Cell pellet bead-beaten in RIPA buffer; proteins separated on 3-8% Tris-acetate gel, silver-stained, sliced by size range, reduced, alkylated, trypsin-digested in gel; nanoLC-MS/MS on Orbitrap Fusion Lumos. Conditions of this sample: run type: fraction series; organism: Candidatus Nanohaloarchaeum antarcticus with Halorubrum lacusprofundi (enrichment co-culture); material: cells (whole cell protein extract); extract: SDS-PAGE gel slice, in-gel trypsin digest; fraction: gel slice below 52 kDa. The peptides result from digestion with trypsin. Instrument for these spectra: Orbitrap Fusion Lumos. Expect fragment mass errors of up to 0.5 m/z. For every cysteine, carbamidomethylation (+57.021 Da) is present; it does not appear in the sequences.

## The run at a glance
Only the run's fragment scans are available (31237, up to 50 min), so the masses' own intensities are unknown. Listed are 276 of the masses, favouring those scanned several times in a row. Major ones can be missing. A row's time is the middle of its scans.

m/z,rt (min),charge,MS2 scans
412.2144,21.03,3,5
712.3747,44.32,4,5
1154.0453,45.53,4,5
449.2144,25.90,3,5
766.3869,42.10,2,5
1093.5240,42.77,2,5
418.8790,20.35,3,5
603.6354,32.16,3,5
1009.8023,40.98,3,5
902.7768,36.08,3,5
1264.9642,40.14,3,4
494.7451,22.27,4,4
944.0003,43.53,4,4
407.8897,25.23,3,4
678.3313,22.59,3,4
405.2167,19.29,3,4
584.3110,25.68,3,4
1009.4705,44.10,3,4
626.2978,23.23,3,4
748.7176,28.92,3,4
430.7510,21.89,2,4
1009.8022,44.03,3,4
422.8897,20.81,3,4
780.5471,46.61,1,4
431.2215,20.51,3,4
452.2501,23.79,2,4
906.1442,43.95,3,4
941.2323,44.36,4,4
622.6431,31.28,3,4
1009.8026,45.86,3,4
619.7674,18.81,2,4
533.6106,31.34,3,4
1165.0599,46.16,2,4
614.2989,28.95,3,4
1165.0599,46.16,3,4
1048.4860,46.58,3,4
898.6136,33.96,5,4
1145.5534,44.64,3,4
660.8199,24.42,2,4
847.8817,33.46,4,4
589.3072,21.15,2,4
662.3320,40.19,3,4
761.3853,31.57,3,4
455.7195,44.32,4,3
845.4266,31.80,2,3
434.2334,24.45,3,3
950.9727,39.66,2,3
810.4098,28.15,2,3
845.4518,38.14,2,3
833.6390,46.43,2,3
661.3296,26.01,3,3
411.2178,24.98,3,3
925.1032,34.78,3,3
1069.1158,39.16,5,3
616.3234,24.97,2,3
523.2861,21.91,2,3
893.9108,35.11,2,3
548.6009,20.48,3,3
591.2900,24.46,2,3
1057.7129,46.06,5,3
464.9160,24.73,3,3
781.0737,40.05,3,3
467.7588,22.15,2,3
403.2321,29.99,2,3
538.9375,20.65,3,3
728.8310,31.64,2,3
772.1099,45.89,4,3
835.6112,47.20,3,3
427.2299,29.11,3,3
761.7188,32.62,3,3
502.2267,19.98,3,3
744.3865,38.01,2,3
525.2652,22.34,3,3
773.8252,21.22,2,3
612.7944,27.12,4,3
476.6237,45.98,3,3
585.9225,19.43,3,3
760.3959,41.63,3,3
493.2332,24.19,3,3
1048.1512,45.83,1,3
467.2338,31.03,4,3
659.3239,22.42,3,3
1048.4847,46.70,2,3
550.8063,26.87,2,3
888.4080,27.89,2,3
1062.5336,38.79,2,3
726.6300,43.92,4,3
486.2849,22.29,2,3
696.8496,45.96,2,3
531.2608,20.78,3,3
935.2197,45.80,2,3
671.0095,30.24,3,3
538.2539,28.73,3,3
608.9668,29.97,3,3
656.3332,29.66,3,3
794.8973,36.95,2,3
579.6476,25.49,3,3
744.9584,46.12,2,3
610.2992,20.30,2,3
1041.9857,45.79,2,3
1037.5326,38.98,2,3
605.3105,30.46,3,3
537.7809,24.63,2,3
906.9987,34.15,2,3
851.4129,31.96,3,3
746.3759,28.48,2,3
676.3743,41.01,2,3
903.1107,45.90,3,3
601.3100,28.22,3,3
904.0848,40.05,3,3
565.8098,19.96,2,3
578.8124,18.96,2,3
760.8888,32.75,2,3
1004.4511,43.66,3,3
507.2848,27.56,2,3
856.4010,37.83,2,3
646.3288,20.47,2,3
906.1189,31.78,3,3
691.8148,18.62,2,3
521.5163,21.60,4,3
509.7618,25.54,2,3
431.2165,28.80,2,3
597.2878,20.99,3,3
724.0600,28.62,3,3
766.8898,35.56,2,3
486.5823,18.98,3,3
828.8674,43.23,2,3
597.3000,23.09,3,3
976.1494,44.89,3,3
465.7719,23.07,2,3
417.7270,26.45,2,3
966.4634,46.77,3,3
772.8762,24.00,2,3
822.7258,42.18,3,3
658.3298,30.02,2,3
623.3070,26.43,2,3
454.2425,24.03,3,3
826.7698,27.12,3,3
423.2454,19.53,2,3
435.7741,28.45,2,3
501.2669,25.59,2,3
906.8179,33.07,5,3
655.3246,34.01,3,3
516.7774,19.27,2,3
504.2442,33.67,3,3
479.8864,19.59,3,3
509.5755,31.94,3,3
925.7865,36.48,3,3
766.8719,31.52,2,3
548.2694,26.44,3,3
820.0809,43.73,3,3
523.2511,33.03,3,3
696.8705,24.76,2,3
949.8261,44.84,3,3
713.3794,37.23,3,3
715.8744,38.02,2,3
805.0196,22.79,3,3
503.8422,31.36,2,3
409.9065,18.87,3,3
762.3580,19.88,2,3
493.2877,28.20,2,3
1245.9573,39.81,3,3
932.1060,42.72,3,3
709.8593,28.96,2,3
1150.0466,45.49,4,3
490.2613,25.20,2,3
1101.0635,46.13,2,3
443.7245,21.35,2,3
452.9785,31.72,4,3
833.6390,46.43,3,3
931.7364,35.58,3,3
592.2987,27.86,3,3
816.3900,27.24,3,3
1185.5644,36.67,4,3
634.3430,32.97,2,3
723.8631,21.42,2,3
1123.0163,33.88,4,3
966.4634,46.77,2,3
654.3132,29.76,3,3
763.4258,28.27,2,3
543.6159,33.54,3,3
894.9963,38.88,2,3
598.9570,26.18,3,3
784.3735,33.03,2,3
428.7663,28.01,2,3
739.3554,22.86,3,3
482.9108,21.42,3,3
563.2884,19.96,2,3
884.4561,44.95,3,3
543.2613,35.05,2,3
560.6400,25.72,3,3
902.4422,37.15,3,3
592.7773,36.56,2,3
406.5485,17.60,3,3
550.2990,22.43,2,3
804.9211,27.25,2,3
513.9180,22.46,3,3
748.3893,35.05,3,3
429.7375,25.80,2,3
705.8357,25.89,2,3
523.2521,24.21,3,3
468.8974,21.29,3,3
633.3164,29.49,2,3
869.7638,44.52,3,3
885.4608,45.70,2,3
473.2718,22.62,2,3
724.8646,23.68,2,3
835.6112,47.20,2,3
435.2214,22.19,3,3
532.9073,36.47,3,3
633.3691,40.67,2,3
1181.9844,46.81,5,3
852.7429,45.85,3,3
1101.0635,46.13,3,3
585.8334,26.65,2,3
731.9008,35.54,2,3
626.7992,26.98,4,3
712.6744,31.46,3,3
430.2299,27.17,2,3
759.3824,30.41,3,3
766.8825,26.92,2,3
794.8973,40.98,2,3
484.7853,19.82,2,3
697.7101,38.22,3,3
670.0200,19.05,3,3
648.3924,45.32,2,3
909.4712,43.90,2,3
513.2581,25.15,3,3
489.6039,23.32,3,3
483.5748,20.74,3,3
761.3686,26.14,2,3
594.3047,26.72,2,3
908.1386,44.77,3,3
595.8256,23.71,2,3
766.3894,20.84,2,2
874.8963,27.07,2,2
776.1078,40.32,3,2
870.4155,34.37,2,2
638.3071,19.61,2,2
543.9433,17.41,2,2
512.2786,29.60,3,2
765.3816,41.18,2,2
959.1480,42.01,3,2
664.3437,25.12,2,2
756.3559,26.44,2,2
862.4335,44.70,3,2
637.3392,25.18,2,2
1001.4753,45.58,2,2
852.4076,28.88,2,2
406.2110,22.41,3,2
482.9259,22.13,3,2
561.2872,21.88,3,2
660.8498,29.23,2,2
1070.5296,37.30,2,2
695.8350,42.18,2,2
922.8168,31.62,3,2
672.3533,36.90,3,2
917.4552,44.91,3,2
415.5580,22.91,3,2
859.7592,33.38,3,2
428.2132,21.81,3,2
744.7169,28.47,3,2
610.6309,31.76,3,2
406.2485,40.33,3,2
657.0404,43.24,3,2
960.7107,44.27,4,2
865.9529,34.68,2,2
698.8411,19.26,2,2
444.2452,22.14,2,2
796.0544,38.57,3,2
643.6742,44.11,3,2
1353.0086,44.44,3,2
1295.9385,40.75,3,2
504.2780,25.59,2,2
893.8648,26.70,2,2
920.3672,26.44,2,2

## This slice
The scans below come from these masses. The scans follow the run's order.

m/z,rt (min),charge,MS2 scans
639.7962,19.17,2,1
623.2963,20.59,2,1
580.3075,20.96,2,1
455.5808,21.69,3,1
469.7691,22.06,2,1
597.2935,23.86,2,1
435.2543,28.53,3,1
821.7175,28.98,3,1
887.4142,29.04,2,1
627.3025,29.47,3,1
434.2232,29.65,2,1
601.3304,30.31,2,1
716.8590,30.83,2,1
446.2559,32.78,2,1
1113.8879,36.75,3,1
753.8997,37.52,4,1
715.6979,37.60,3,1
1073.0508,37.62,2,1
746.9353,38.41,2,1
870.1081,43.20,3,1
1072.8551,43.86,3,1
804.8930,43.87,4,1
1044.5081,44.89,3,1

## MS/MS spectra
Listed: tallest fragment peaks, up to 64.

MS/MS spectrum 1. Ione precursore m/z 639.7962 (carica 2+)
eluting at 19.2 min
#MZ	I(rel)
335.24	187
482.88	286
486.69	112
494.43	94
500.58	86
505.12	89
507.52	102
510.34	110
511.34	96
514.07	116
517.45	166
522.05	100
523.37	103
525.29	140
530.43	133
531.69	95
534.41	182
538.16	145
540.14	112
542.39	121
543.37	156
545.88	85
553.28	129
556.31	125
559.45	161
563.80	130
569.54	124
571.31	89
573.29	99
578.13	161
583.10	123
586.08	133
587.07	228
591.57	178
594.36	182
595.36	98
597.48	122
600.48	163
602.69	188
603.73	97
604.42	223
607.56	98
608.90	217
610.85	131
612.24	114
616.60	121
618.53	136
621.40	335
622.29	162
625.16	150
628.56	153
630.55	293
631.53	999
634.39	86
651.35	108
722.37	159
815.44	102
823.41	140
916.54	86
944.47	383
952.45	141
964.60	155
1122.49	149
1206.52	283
Peptide call: RNSETGAVECR
Reliability: 65%
Other contenders: none of these, probability 35%
Identified fragments:
- 335.24: y2
- 634.39: y5
- 1122.49: y10
- 815.44: b8
- 944.47: b9
- 571.31: b5-NH3

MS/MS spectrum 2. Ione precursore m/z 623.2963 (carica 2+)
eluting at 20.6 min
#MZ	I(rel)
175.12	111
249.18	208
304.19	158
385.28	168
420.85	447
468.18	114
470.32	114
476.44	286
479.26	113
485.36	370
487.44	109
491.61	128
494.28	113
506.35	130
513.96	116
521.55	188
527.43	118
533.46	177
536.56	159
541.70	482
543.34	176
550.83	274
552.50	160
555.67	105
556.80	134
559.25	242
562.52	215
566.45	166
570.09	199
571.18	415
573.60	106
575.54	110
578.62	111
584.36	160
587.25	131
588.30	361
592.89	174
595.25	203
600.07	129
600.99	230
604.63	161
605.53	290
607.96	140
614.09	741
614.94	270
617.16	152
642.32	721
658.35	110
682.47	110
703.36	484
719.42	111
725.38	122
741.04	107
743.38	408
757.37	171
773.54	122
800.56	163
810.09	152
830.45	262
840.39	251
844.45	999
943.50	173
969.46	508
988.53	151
Peptide call: YLEHDTSPQR
Reliability: 99%
Identified fragments:
- 175.12: y1
- 487.44: y4
- 588.30: y5
- 703.36: y6
- 840.39: y7
- 420.85: y7++
- 969.46: y8
- 485.36: y8++
- 541.70: y9++
- 543.34: b4
- 658.35: b5
- 943.50: b8
- 249.18: a2
- 614.09: parent-H2O++

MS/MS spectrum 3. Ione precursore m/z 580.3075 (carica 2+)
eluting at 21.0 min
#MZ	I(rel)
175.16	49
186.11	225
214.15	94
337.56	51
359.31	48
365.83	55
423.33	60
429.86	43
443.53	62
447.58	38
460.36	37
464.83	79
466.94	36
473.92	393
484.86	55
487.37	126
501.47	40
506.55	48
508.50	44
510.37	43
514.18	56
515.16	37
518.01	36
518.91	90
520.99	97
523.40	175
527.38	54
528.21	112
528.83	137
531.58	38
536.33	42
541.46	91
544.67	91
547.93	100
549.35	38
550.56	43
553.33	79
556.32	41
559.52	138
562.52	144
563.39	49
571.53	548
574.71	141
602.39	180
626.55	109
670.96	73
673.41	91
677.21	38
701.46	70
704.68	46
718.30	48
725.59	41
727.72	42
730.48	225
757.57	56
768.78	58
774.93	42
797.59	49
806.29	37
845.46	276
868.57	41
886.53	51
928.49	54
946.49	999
Peptide call: NVTDKDQALR
Reliability: 99%
Identified fragments:
- 175.16: y1
- 359.31: y3
- 487.37: y4
- 602.39: y5
- 730.48: y6
- 365.83: y6++
- 845.46: y7
- 423.33: y7++
- 946.49: y8
- 473.92: y8++
- 523.40: y9++
- 214.15: b2
- 673.41: b6
- 928.49: y8-H2O
- 186.11: a2
- 571.53: parent-H2O++

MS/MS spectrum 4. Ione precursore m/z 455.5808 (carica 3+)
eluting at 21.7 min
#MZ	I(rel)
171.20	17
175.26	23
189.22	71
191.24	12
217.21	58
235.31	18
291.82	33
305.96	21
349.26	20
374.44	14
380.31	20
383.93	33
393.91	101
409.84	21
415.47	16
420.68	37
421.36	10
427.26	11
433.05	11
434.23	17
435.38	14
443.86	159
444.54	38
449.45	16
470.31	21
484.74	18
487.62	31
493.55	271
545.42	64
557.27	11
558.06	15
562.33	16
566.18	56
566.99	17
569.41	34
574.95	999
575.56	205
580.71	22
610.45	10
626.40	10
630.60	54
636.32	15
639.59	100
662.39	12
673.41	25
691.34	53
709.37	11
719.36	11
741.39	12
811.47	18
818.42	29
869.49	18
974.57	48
Peptide call: SEYVGRGELAKR
Reliability: 99%
Identified fragments:
- 175.26: y1
- 673.41: y6
- 443.86: y8++
- 493.55: y9++
- 574.95: y10++
- 383.93: y10+++
- 639.59: y11++
- 217.21: b2
- 380.31: b3
- 630.60: y11-H2O++
- 974.57: b9-NH3
- 189.22: a2

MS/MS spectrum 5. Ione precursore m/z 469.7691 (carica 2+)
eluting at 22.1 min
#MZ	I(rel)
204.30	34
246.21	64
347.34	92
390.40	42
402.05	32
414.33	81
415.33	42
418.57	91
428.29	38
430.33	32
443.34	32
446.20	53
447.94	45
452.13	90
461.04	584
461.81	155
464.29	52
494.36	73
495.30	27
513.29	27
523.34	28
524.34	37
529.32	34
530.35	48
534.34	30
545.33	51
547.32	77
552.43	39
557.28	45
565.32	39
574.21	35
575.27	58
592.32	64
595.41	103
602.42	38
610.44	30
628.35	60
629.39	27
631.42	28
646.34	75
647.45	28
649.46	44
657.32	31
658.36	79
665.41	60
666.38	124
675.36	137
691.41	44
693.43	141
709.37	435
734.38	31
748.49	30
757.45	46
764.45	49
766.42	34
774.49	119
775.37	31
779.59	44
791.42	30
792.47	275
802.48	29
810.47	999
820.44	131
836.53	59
Peptide call: KTNTFTVK
Reliability: 99%
Identified fragments:
- 246.21: y2
- 347.34: y3
- 494.36: y4
- 595.41: y5
- 709.37: y6
- 810.47: y7
- 592.32: b5
- 693.43: b6
- 792.47: b7
- 691.41: y6-H2O
- 428.29: b4-NH3
- 675.36: b6-H2O
- 774.49: b7-H2O
- 665.41: a6
- 461.04: parent-H2O++
- 495.30: y4 isotope

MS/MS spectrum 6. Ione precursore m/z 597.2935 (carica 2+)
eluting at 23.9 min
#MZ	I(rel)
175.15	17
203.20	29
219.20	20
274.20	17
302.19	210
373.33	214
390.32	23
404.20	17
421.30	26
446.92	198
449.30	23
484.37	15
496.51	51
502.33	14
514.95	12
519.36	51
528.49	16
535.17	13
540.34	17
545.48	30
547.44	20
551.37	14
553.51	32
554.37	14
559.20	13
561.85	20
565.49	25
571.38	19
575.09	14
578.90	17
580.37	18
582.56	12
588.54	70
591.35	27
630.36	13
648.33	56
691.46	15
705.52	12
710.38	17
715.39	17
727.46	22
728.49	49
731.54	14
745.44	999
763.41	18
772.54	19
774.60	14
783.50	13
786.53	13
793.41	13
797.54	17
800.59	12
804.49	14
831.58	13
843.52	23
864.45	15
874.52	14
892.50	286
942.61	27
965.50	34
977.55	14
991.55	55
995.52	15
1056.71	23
Peptide call: SDVFPEEKSR
Reliability: 99%
Identified fragments:
- 390.32: y3
- 519.36: y4
- 648.33: y5
- 745.44: y6
- 892.50: y7
- 446.92: y7++
- 496.51: y8++
- 203.20: b2
- 302.19: b3
- 449.30: b4
- 727.46: y6-H2O
- 728.49: y6-NH3
- 421.30: a4
- 373.33: y6++ or y3-NH3
- 588.54: parent-H2O++

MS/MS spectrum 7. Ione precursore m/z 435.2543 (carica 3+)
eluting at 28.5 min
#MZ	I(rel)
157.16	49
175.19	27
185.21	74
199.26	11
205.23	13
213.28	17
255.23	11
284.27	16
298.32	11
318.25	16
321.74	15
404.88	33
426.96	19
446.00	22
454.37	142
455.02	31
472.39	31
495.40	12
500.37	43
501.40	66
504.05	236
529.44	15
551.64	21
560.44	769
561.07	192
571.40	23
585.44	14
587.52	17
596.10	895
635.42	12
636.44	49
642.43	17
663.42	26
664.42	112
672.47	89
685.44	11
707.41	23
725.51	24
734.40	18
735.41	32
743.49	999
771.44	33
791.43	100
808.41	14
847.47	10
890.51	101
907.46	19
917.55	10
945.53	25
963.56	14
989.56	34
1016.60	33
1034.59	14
Peptide call: IALVVGYRQER
Reliability: 99%
Identified fragments:
- 175.19: y1
- 404.88: y6++
- 454.37: y7++
- 504.05: y8++
- 560.44: y9++
- 596.10: y10++
- 185.21: b2
- 571.40: y4-NH3
- 791.43: y6-NH3
- 890.51: y7-NH3
- 989.56: y8-NH3

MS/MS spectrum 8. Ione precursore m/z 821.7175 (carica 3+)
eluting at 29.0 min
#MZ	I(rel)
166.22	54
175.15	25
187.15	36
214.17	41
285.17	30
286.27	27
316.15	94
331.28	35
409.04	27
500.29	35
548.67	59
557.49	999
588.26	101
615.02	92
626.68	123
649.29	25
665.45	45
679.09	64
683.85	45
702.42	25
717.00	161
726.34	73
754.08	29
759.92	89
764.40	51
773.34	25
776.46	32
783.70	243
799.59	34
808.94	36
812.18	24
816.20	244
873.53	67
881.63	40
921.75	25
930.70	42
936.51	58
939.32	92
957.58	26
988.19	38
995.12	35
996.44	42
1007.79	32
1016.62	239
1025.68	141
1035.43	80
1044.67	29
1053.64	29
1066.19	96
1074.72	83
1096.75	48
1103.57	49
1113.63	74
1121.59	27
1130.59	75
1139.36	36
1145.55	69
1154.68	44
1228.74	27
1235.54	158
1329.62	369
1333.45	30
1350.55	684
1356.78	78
Peptide call: DAEVGDDVYRDDPTVNELERR
Reliability: 99%
Identified fragments:
- 175.15: y1
- 331.28: y2
- 166.22: y2++
- 1016.62: y8
- 1113.63: y9
- 557.49: y9++
- 1228.74: y10
- 615.02: y10++
- 588.26: y14+++
- 939.32: y15++
- 626.68: y15+++
- 996.44: y16++
- 1074.72: y18++
- 717.00: y18+++
- 759.92: y19+++
- 783.70: y20+++
- 187.15: b2
- 316.15: b3
- 1235.54: b11
- 1350.55: b12
- 773.34: a8

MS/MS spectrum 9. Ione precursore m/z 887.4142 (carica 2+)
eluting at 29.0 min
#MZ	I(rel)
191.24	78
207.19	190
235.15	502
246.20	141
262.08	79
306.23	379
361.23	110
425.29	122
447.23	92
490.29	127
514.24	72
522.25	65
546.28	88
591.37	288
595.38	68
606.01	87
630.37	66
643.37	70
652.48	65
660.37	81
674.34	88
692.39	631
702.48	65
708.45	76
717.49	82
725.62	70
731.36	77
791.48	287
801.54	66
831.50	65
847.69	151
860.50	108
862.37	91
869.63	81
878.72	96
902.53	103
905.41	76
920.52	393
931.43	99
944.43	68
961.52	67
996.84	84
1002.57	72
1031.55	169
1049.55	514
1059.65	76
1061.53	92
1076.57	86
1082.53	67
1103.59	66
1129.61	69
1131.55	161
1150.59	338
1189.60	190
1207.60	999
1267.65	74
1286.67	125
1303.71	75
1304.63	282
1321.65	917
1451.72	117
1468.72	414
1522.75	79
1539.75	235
Peptide call: YAAFNGTEEVTTEDVK
Reliability: 99%
Identified fragments:
- 246.20: y2
- 361.23: y3
- 490.29: y4
- 591.37: y5
- 692.39: y6
- 791.48: y7
- 920.52: y8
- 1049.55: y9
- 1150.59: y10
- 1207.60: y11
- 1321.65: y12
- 1468.72: y13
- 1539.75: y14
- 235.15: b2
- 306.23: b3
- 1082.53: b10
- 674.34: y6-H2O
- 902.53: y8-H2O
- 1031.55: y9-H2O
- 1189.60: y11-H2O
- 595.38: y11-H2O++
- 1303.71: y12-H2O
- 1304.63: y12-NH3
- 652.48: y12-H2O++
- 1451.72: y13-NH3
- 1522.75: y14-NH3
- 708.45: b7-NH3
- 1267.65: b12-NH3
- 207.19: a2
- 425.29: a4
- 878.72: parent-H2O++

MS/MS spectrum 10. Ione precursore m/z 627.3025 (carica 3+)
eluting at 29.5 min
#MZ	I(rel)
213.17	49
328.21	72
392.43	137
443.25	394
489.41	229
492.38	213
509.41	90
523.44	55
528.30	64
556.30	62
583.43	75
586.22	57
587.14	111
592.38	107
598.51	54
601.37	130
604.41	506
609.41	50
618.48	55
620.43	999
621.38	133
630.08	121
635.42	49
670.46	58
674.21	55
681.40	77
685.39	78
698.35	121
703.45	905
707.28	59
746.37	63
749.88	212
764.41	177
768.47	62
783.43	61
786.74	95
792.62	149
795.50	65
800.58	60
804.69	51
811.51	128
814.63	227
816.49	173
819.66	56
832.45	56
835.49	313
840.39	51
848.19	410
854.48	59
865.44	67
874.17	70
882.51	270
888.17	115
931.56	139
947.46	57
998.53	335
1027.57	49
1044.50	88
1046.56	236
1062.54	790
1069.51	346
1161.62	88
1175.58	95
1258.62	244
Peptide call: NAGSRDPIAYAERPEFS
Reliability: 99%
Identified fragments:
- 635.42: y5
- 764.41: y6
- 835.49: y7
- 998.53: y8
- 1069.51: y9
- 819.66: y14++
- 848.19: y15++
- 601.37: b6
- 698.35: b7
- 811.51: b8
- 882.51: b9
- 523.44: b10++
- 749.88: b14++
- 814.63: b15++
- 888.17: b16++
- 746.37: y6-H2O
- 681.40: b7-NH3
- 865.44: b9-NH3
- 1027.57: b10-H2O

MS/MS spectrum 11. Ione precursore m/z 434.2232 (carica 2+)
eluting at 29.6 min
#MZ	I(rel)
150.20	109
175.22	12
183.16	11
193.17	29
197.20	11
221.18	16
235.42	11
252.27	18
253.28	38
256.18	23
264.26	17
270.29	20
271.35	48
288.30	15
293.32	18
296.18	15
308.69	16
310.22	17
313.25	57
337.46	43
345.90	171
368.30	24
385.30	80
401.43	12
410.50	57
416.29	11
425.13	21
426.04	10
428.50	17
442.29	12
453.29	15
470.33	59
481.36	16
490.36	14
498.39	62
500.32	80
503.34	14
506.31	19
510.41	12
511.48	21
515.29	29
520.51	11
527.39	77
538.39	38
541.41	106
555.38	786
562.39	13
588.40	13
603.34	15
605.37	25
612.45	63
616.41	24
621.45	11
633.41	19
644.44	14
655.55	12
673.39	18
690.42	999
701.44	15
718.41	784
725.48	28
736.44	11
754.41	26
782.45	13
Peptide call: LRDLGYM
Reliability: 99%
Identified fragments:
- 150.20: y1
- 313.25: y2
- 754.41: y6
- 270.29: b2
- 385.30: b3
- 498.39: b4
- 555.38: b5
- 718.41: b6
- 253.28: b2-NH3
- 368.30: b3-NH3
- 538.39: b5-NH3
- 470.33: a4
- 527.39: a5
- 690.42: a6

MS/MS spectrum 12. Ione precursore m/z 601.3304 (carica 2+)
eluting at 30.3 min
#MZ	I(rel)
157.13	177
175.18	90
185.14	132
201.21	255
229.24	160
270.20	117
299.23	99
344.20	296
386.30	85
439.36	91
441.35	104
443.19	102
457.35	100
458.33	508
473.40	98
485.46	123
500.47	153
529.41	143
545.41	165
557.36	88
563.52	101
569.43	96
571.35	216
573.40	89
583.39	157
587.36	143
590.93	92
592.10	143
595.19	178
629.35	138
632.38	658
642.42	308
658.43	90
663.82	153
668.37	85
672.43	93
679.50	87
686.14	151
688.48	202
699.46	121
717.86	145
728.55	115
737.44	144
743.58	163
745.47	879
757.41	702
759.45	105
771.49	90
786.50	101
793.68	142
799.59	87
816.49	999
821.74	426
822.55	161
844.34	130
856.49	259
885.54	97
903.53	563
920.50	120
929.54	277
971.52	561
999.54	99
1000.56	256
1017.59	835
Peptide call: ALNSALSQIER
Reliability: 99%
Identified fragments:
- 175.18: y1
- 545.41: y4
- 632.38: y5
- 745.47: y6
- 816.49: y7
- 903.53: y8
- 1017.59: y9
- 185.14: b2
- 299.23: b3
- 386.30: b4
- 457.35: b5
- 885.54: y8-H2O
- 1000.56: y9-NH3
- 439.36: b5-H2O
- 157.13: a2 or y1-H2O
- 999.54: y9-H2O or a10

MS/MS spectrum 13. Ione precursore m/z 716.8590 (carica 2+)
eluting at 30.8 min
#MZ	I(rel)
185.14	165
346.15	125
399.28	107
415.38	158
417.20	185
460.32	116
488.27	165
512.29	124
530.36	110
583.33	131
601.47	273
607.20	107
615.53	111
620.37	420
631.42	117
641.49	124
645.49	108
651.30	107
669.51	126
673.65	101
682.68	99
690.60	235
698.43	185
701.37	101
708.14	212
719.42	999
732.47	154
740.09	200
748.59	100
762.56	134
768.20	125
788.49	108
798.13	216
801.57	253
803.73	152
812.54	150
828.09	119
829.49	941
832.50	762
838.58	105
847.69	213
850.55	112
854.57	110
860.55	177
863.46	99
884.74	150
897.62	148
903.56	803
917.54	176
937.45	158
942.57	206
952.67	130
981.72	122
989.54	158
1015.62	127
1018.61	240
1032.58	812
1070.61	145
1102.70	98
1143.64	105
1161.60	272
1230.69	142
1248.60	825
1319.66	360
Peptide call: IASEEAIVCDVAR
Reliability: 99%
Identified fragments:
- 460.32: y4
- 620.37: y5
- 719.42: y6
- 832.50: y7
- 903.56: y8
- 1032.58: y9
- 1161.60: y10
- 1248.60: y11
- 1319.66: y12
- 185.14: b2
- 530.36: b5
- 601.47: b6
- 701.37: y6-H2O
- 1143.64: y10-H2O
- 512.29: b5-H2O
- 583.33: b6-H2O
- 1070.61: b10-H2O
- 1230.69: a12 or y11-H2O
- 708.14: parent-H2O++

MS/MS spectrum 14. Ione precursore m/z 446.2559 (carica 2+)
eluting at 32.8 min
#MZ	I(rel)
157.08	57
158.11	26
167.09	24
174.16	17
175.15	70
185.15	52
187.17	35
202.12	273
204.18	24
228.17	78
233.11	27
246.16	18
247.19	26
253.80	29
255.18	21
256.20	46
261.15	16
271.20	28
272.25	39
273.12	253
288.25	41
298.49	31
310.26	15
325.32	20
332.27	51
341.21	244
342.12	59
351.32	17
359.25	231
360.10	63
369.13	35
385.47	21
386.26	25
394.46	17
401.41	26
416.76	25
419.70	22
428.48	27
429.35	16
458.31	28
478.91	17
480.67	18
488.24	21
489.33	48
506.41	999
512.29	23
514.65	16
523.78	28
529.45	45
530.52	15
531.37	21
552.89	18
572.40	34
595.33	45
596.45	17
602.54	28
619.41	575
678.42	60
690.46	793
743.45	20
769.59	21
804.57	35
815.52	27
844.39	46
Peptide call: SNALFALR
Reliability: 99%
Identified fragments:
- 175.15: y1
- 288.25: y2
- 359.25: y3
- 506.41: y4
- 619.41: y5
- 690.46: y6
- 804.57: y7
- 202.12: b2
- 273.12: b3
- 386.26: b4
- 271.20: y2-NH3
- 341.21: y3-H2O
- 489.33: y4-NH3
- 185.15: b2-NH3
- 255.18: b3-H2O
- 256.20: b3-NH3
- 369.13: b4-NH3
- 174.16: a2
- 360.10: y3 isotope

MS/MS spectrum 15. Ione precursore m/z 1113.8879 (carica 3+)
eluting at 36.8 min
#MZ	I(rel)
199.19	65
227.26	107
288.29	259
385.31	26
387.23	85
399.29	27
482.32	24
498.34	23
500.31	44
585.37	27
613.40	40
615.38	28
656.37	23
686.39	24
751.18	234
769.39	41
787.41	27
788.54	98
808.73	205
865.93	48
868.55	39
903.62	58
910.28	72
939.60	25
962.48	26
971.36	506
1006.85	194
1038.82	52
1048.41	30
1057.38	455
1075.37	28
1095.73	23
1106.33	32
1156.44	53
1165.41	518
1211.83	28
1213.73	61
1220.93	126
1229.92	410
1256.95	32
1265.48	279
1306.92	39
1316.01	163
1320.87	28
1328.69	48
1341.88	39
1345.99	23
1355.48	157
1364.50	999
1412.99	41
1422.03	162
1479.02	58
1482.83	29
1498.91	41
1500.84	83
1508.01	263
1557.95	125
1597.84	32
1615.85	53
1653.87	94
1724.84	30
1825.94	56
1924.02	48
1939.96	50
Peptide call: ILVGDDPTAETDTAPIDDSGIALRDAATAADLR
Reliability: 99%
Identified fragments:
- 288.29: y2
- 788.54: y8
- 903.62: y9
- 1500.84: y15
- 751.18: y15++
- 1615.85: y16
- 808.73: y16++
- 865.93: y17++
- 971.36: y19++
- 1006.85: y20++
- 1057.38: y21++
- 1165.41: y23++
- 1229.92: y24++
- 1265.48: y25++
- 1316.01: y26++
- 1364.50: y27++
- 1422.03: y28++
- 1508.01: y30++
- 1038.82: y31+++
- 227.26: b2
- 498.34: b5
- 613.40: b6
- 1328.69: b13
- 1724.84: b17
- 385.31: y3-H2O
- 1482.83: y15-H2O
- 1597.84: y16-H2O
- 1825.94: y18-H2O
- 1924.02: y19-NH3
- 1220.93: y24-H2O++
- 1355.48: y27-H2O++
- 1498.91: y30-H2O++
- 199.19: a2
- 585.37: a6

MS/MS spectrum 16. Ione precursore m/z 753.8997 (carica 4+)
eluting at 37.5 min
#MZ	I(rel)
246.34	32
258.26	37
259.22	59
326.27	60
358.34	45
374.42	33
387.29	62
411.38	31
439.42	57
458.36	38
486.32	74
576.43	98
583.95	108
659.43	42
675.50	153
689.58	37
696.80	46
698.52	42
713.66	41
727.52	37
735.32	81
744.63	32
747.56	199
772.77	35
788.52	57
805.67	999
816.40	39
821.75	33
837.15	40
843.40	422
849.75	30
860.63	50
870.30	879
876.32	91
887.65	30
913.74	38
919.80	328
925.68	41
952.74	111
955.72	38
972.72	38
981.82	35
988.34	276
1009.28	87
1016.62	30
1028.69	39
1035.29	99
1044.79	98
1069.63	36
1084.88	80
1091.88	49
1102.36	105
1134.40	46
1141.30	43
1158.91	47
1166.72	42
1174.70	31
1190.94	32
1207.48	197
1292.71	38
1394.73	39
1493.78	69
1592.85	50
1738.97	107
Peptide call: unknown

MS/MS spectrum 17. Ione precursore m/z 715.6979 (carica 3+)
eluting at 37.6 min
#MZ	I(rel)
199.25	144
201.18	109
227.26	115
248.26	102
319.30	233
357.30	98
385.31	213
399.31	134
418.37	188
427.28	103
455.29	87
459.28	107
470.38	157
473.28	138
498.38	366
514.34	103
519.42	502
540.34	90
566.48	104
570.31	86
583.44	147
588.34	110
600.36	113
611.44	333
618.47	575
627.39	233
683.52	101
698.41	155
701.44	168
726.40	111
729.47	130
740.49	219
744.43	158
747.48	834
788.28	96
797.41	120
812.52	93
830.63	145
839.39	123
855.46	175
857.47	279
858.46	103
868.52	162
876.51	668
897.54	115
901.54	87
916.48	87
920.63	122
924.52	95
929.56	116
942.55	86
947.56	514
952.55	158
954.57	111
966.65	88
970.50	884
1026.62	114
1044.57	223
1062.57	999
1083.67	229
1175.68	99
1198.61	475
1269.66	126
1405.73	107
Peptide call: ILGDVLEDDIDAEEVTVATK
Reliability: 99%
Identified fragments:
- 248.26: y2
- 319.30: y3
- 418.37: y4
- 519.42: y5
- 618.47: y6
- 747.48: y7
- 876.51: y8
- 947.56: y9
- 1062.57: y10
- 1175.68: y11
- 588.34: y11++
- 1405.73: y13
- 227.26: b2
- 399.31: b4
- 498.38: b5
- 611.44: b6
- 740.49: b7
- 855.46: b8
- 970.50: b9
- 1083.67: b10
- 1198.61: b11
- 1269.66: b12
- 729.47: y7-H2O
- 929.56: y9-H2O
- 1044.57: y10-H2O
- 952.55: b9-H2O
- 199.25: a2
- 470.38: a5
- 583.44: a6
- 942.55: a9

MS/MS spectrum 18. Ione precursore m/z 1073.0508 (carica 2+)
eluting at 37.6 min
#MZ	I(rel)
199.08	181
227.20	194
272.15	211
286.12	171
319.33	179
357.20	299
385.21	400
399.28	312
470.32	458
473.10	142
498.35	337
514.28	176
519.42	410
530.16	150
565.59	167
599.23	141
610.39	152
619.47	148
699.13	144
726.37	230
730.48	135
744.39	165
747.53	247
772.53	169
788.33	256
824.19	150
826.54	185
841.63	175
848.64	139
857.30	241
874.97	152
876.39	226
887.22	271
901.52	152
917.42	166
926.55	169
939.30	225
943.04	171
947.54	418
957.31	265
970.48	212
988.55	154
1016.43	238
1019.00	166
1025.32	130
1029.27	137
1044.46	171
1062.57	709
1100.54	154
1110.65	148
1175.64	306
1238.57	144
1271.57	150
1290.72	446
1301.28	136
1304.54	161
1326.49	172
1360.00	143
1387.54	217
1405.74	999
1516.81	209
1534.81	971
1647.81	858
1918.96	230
The same neutral mass as scan 17, at another charge and at about the same time. Recurring here: scan 17's y3, y5, y7, y8, y9, y10, y11 and y13.
Peptide call: ILGDVLEDDIDAEEVTVATK
Reliability: 90%
Identified fragments:
- 319.33: y3
- 519.42: y5
- 747.53: y7
- 876.39: y8
- 947.54: y9
- 1062.57: y10
- 1175.64: y11
- 1290.72: y12
- 1405.74: y13
- 1534.81: y14
- 1647.81: y15
- 1918.96: y18
- 227.20: b2
- 399.28: b4
- 498.35: b5
- 970.48: b9
- 730.48: y7-NH3
- 1516.81: y14-H2O
- 199.08: a2
- 470.32: a5

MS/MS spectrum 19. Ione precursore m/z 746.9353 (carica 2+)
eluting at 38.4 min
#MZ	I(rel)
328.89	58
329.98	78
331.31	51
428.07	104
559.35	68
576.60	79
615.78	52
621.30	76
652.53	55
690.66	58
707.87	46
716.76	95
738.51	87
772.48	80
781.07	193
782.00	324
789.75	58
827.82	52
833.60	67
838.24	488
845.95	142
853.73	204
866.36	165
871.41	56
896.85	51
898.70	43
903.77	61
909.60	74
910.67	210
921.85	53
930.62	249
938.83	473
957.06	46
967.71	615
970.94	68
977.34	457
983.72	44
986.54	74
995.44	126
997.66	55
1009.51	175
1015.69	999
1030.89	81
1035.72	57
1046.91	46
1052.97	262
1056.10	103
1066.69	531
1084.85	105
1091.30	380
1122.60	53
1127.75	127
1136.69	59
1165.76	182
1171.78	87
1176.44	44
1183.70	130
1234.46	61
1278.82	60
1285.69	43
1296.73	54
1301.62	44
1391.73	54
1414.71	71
Peptide call: TLLVVGGPPAWLNR
Reliability: 95%
Identified fragments:
- 853.73: y7
- 910.67: y8
- 967.71: y9
- 1066.69: y10
- 1165.76: y11
- 1278.82: y12

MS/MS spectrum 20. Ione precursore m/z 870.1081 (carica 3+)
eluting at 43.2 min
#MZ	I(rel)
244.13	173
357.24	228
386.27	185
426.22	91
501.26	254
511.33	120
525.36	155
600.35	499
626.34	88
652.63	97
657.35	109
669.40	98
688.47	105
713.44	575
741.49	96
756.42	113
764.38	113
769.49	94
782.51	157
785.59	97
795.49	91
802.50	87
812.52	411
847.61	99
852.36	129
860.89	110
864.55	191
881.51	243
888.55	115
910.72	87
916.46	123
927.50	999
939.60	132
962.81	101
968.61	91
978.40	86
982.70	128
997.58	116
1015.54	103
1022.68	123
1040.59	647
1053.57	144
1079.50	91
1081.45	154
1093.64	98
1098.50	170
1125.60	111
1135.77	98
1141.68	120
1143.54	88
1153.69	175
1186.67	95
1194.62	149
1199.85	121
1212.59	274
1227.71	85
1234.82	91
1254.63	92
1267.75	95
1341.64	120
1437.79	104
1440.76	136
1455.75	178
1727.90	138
Peptide call: NELPNTLVTDDENLLDVLVDNPR
Reliability: 99%
Identified fragments:
- 386.27: y3
- 501.26: y4
- 600.35: y5
- 713.44: y6
- 812.52: y7
- 927.50: y8
- 1040.59: y9
- 1153.69: y10
- 1267.75: y11
- 756.42: y13++
- 1727.90: y15
- 244.13: b2
- 357.24: b3
- 669.40: b6
- 782.51: b7
- 881.51: b8
- 982.70: b9
- 1212.59: b11
- 1341.64: b12
- 1455.75: b13
- 795.49: y7-NH3
- 1022.68: y9-H2O
- 1135.77: y10-H2O
- 764.38: b7-H2O
- 1079.50: b10-H2O
- 1194.62: b11-H2O
- 939.60: b17-H2O++

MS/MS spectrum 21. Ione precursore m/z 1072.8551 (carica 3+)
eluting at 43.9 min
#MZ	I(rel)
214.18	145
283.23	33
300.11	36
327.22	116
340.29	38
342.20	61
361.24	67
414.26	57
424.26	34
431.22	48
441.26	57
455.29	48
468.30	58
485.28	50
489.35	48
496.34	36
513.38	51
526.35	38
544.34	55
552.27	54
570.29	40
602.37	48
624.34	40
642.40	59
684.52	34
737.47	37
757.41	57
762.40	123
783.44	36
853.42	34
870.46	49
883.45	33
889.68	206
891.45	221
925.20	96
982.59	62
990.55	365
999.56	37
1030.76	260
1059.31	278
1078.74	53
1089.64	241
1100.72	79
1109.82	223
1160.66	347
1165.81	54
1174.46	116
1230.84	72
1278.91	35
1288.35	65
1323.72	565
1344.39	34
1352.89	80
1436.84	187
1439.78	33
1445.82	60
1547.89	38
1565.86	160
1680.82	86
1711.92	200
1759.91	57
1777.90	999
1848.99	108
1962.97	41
Peptide call: VNLWEDLETGPNAPDEIYAVVECLKGER
Reliability: 99%
Identified fragments:
- 361.24: y3
- 489.35: y4
- 602.37: y5
- 762.40: y6
- 891.45: y7
- 990.55: y8
- 1089.64: y9
- 1160.66: y10
- 1323.72: y11
- 1436.84: y12
- 1565.86: y13
- 1680.82: y14
- 1777.90: y15
- 889.68: y15++
- 1848.99: y16
- 925.20: y16++
- 1962.97: y17
- 1030.76: y18++
- 1059.31: y19++
- 1109.82: y20++
- 1174.46: y21++
- 1230.84: y22++
- 1288.35: y23++
- 1352.89: y24++
- 1445.82: y25++
- 214.18: b2
- 327.22: b3
- 513.38: b4
- 642.40: b5
- 757.41: b6
- 870.46: b7
- 999.56: b8
- 1439.78: b13
- 1547.89: y13-H2O
- 1759.91: y15-H2O
- 624.34: b5-H2O
- 853.42: b7-NH3

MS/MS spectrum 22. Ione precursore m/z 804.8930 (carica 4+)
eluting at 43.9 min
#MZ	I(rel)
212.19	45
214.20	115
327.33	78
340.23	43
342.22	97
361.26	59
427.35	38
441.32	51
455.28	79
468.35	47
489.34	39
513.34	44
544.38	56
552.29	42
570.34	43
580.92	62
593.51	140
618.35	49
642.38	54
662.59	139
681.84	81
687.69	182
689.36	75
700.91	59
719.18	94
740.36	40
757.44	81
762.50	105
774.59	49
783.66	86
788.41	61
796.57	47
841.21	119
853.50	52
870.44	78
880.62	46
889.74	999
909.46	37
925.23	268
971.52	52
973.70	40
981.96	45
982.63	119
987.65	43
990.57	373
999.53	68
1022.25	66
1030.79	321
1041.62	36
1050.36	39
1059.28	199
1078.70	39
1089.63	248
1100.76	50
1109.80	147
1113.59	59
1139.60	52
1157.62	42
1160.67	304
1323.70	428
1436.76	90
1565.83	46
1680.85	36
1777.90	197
Same neutral mass as scan 21, at another charge and at about the same time. Shared peaks include scan 21's y13, y14, y15, y15++, y16++, y18++, y19++ and y20++.
Peptide call: VNLWEDLETGPNAPDEIYAVVECLKGER
Reliability: 99%
Identified fragments:
- 361.26: y3
- 489.34: y4
- 762.50: y6
- 990.57: y8
- 1089.63: y9
- 1160.67: y10
- 580.92: y10++
- 1323.70: y11
- 662.59: y11++
- 1436.76: y12
- 719.18: y12++
- 1565.83: y13
- 783.66: y13++
- 1680.85: y14
- 841.21: y14++
- 1777.90: y15
- 889.74: y15++
- 593.51: y15+++
- 925.23: y16++
- 981.96: y17++
- 1030.79: y18++
- 687.69: y18+++
- 1059.28: y19++
- 1109.80: y20++
- 214.20: b2
- 327.33: b3
- 513.34: b4
- 642.38: b5
- 757.44: b6
- 870.44: b7
- 999.53: b8
- 1157.62: b10
- 880.62: y15-H2O++
- 853.50: b7-NH3
- 1139.60: b10-H2O
- 971.52: a8

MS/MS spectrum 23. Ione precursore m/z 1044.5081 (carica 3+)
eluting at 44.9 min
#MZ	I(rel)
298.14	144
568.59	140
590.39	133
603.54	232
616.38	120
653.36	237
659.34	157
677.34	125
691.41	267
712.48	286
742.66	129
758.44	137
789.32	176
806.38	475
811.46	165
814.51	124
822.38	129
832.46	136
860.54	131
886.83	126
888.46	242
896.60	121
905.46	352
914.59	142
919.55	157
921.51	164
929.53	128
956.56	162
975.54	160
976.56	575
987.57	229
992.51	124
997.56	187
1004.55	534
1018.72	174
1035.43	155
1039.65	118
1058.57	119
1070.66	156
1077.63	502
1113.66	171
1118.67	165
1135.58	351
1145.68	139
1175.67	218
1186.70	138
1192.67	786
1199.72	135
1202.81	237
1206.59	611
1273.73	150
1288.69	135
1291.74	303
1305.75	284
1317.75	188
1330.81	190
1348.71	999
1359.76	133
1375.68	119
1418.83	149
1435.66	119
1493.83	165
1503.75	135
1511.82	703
Peptide call: AGNAAYEEVVMAVESVYGVDTGIDTTQITK
Reliability: 99%
Identified fragments:
- 590.39: y5
- 691.41: y6
- 919.55: y8
- 976.56: y9
- 1077.63: y10
- 1192.67: y11
- 1291.74: y12
- 1348.71: y13
- 1511.82: y14
- 677.34: b7
- 905.46: b9
- 1004.55: b10
- 1135.58: b11
- 1206.59: b12
- 1305.75: b13
- 1175.67: y11-NH3
- 1273.73: y12-H2O
- 659.34: b7-H2O
- 789.32: b8-NH3
- 888.46: b9-NH3
- 987.57: b10-NH3
- 1288.69: b13-NH3
- 1503.75: b15-H2O
- 806.38: b8 or y7

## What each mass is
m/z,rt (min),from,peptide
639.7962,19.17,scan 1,RNSETGAVECR (uncertain)
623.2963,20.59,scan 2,YLEHDTSPQR
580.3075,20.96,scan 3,NVTDKDQALR
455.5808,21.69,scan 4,SEYVGRGELAKR
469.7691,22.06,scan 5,KTNTFTVK
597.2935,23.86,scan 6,SDVFPEEKSR
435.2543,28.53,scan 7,IALVVGYRQER
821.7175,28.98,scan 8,DAEVGDDVYRDDPTVNELERR
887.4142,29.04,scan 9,YAAFNGTEEVTTEDVK
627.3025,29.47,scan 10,NAGSRDPIAYAERPEFS
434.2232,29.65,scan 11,LRDLGYM
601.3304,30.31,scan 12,ALNSALSQIER
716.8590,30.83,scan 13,IASEEAIVCDVAR
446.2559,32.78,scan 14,SNALFALR
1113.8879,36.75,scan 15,ILVGDDPTAETDTAPIDDSGIALRDAATAADLR
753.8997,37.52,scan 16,unassigned
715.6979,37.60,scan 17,ILGDVLEDDIDAEEVTVATK
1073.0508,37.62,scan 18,ILGDVLEDDIDAEEVTVATK
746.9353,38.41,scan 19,TLLVVGGPPAWLNR
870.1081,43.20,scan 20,NELPNTLVTDDENLLDVLVDNPR
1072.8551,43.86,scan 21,VNLWEDLETGPNAPDEIYAVVECLKGER
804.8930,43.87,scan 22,VNLWEDLETGPNAPDEIYAVVECLKGER
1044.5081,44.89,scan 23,AGNAAYEEVVMAVESVYGVDTGIDTTQITK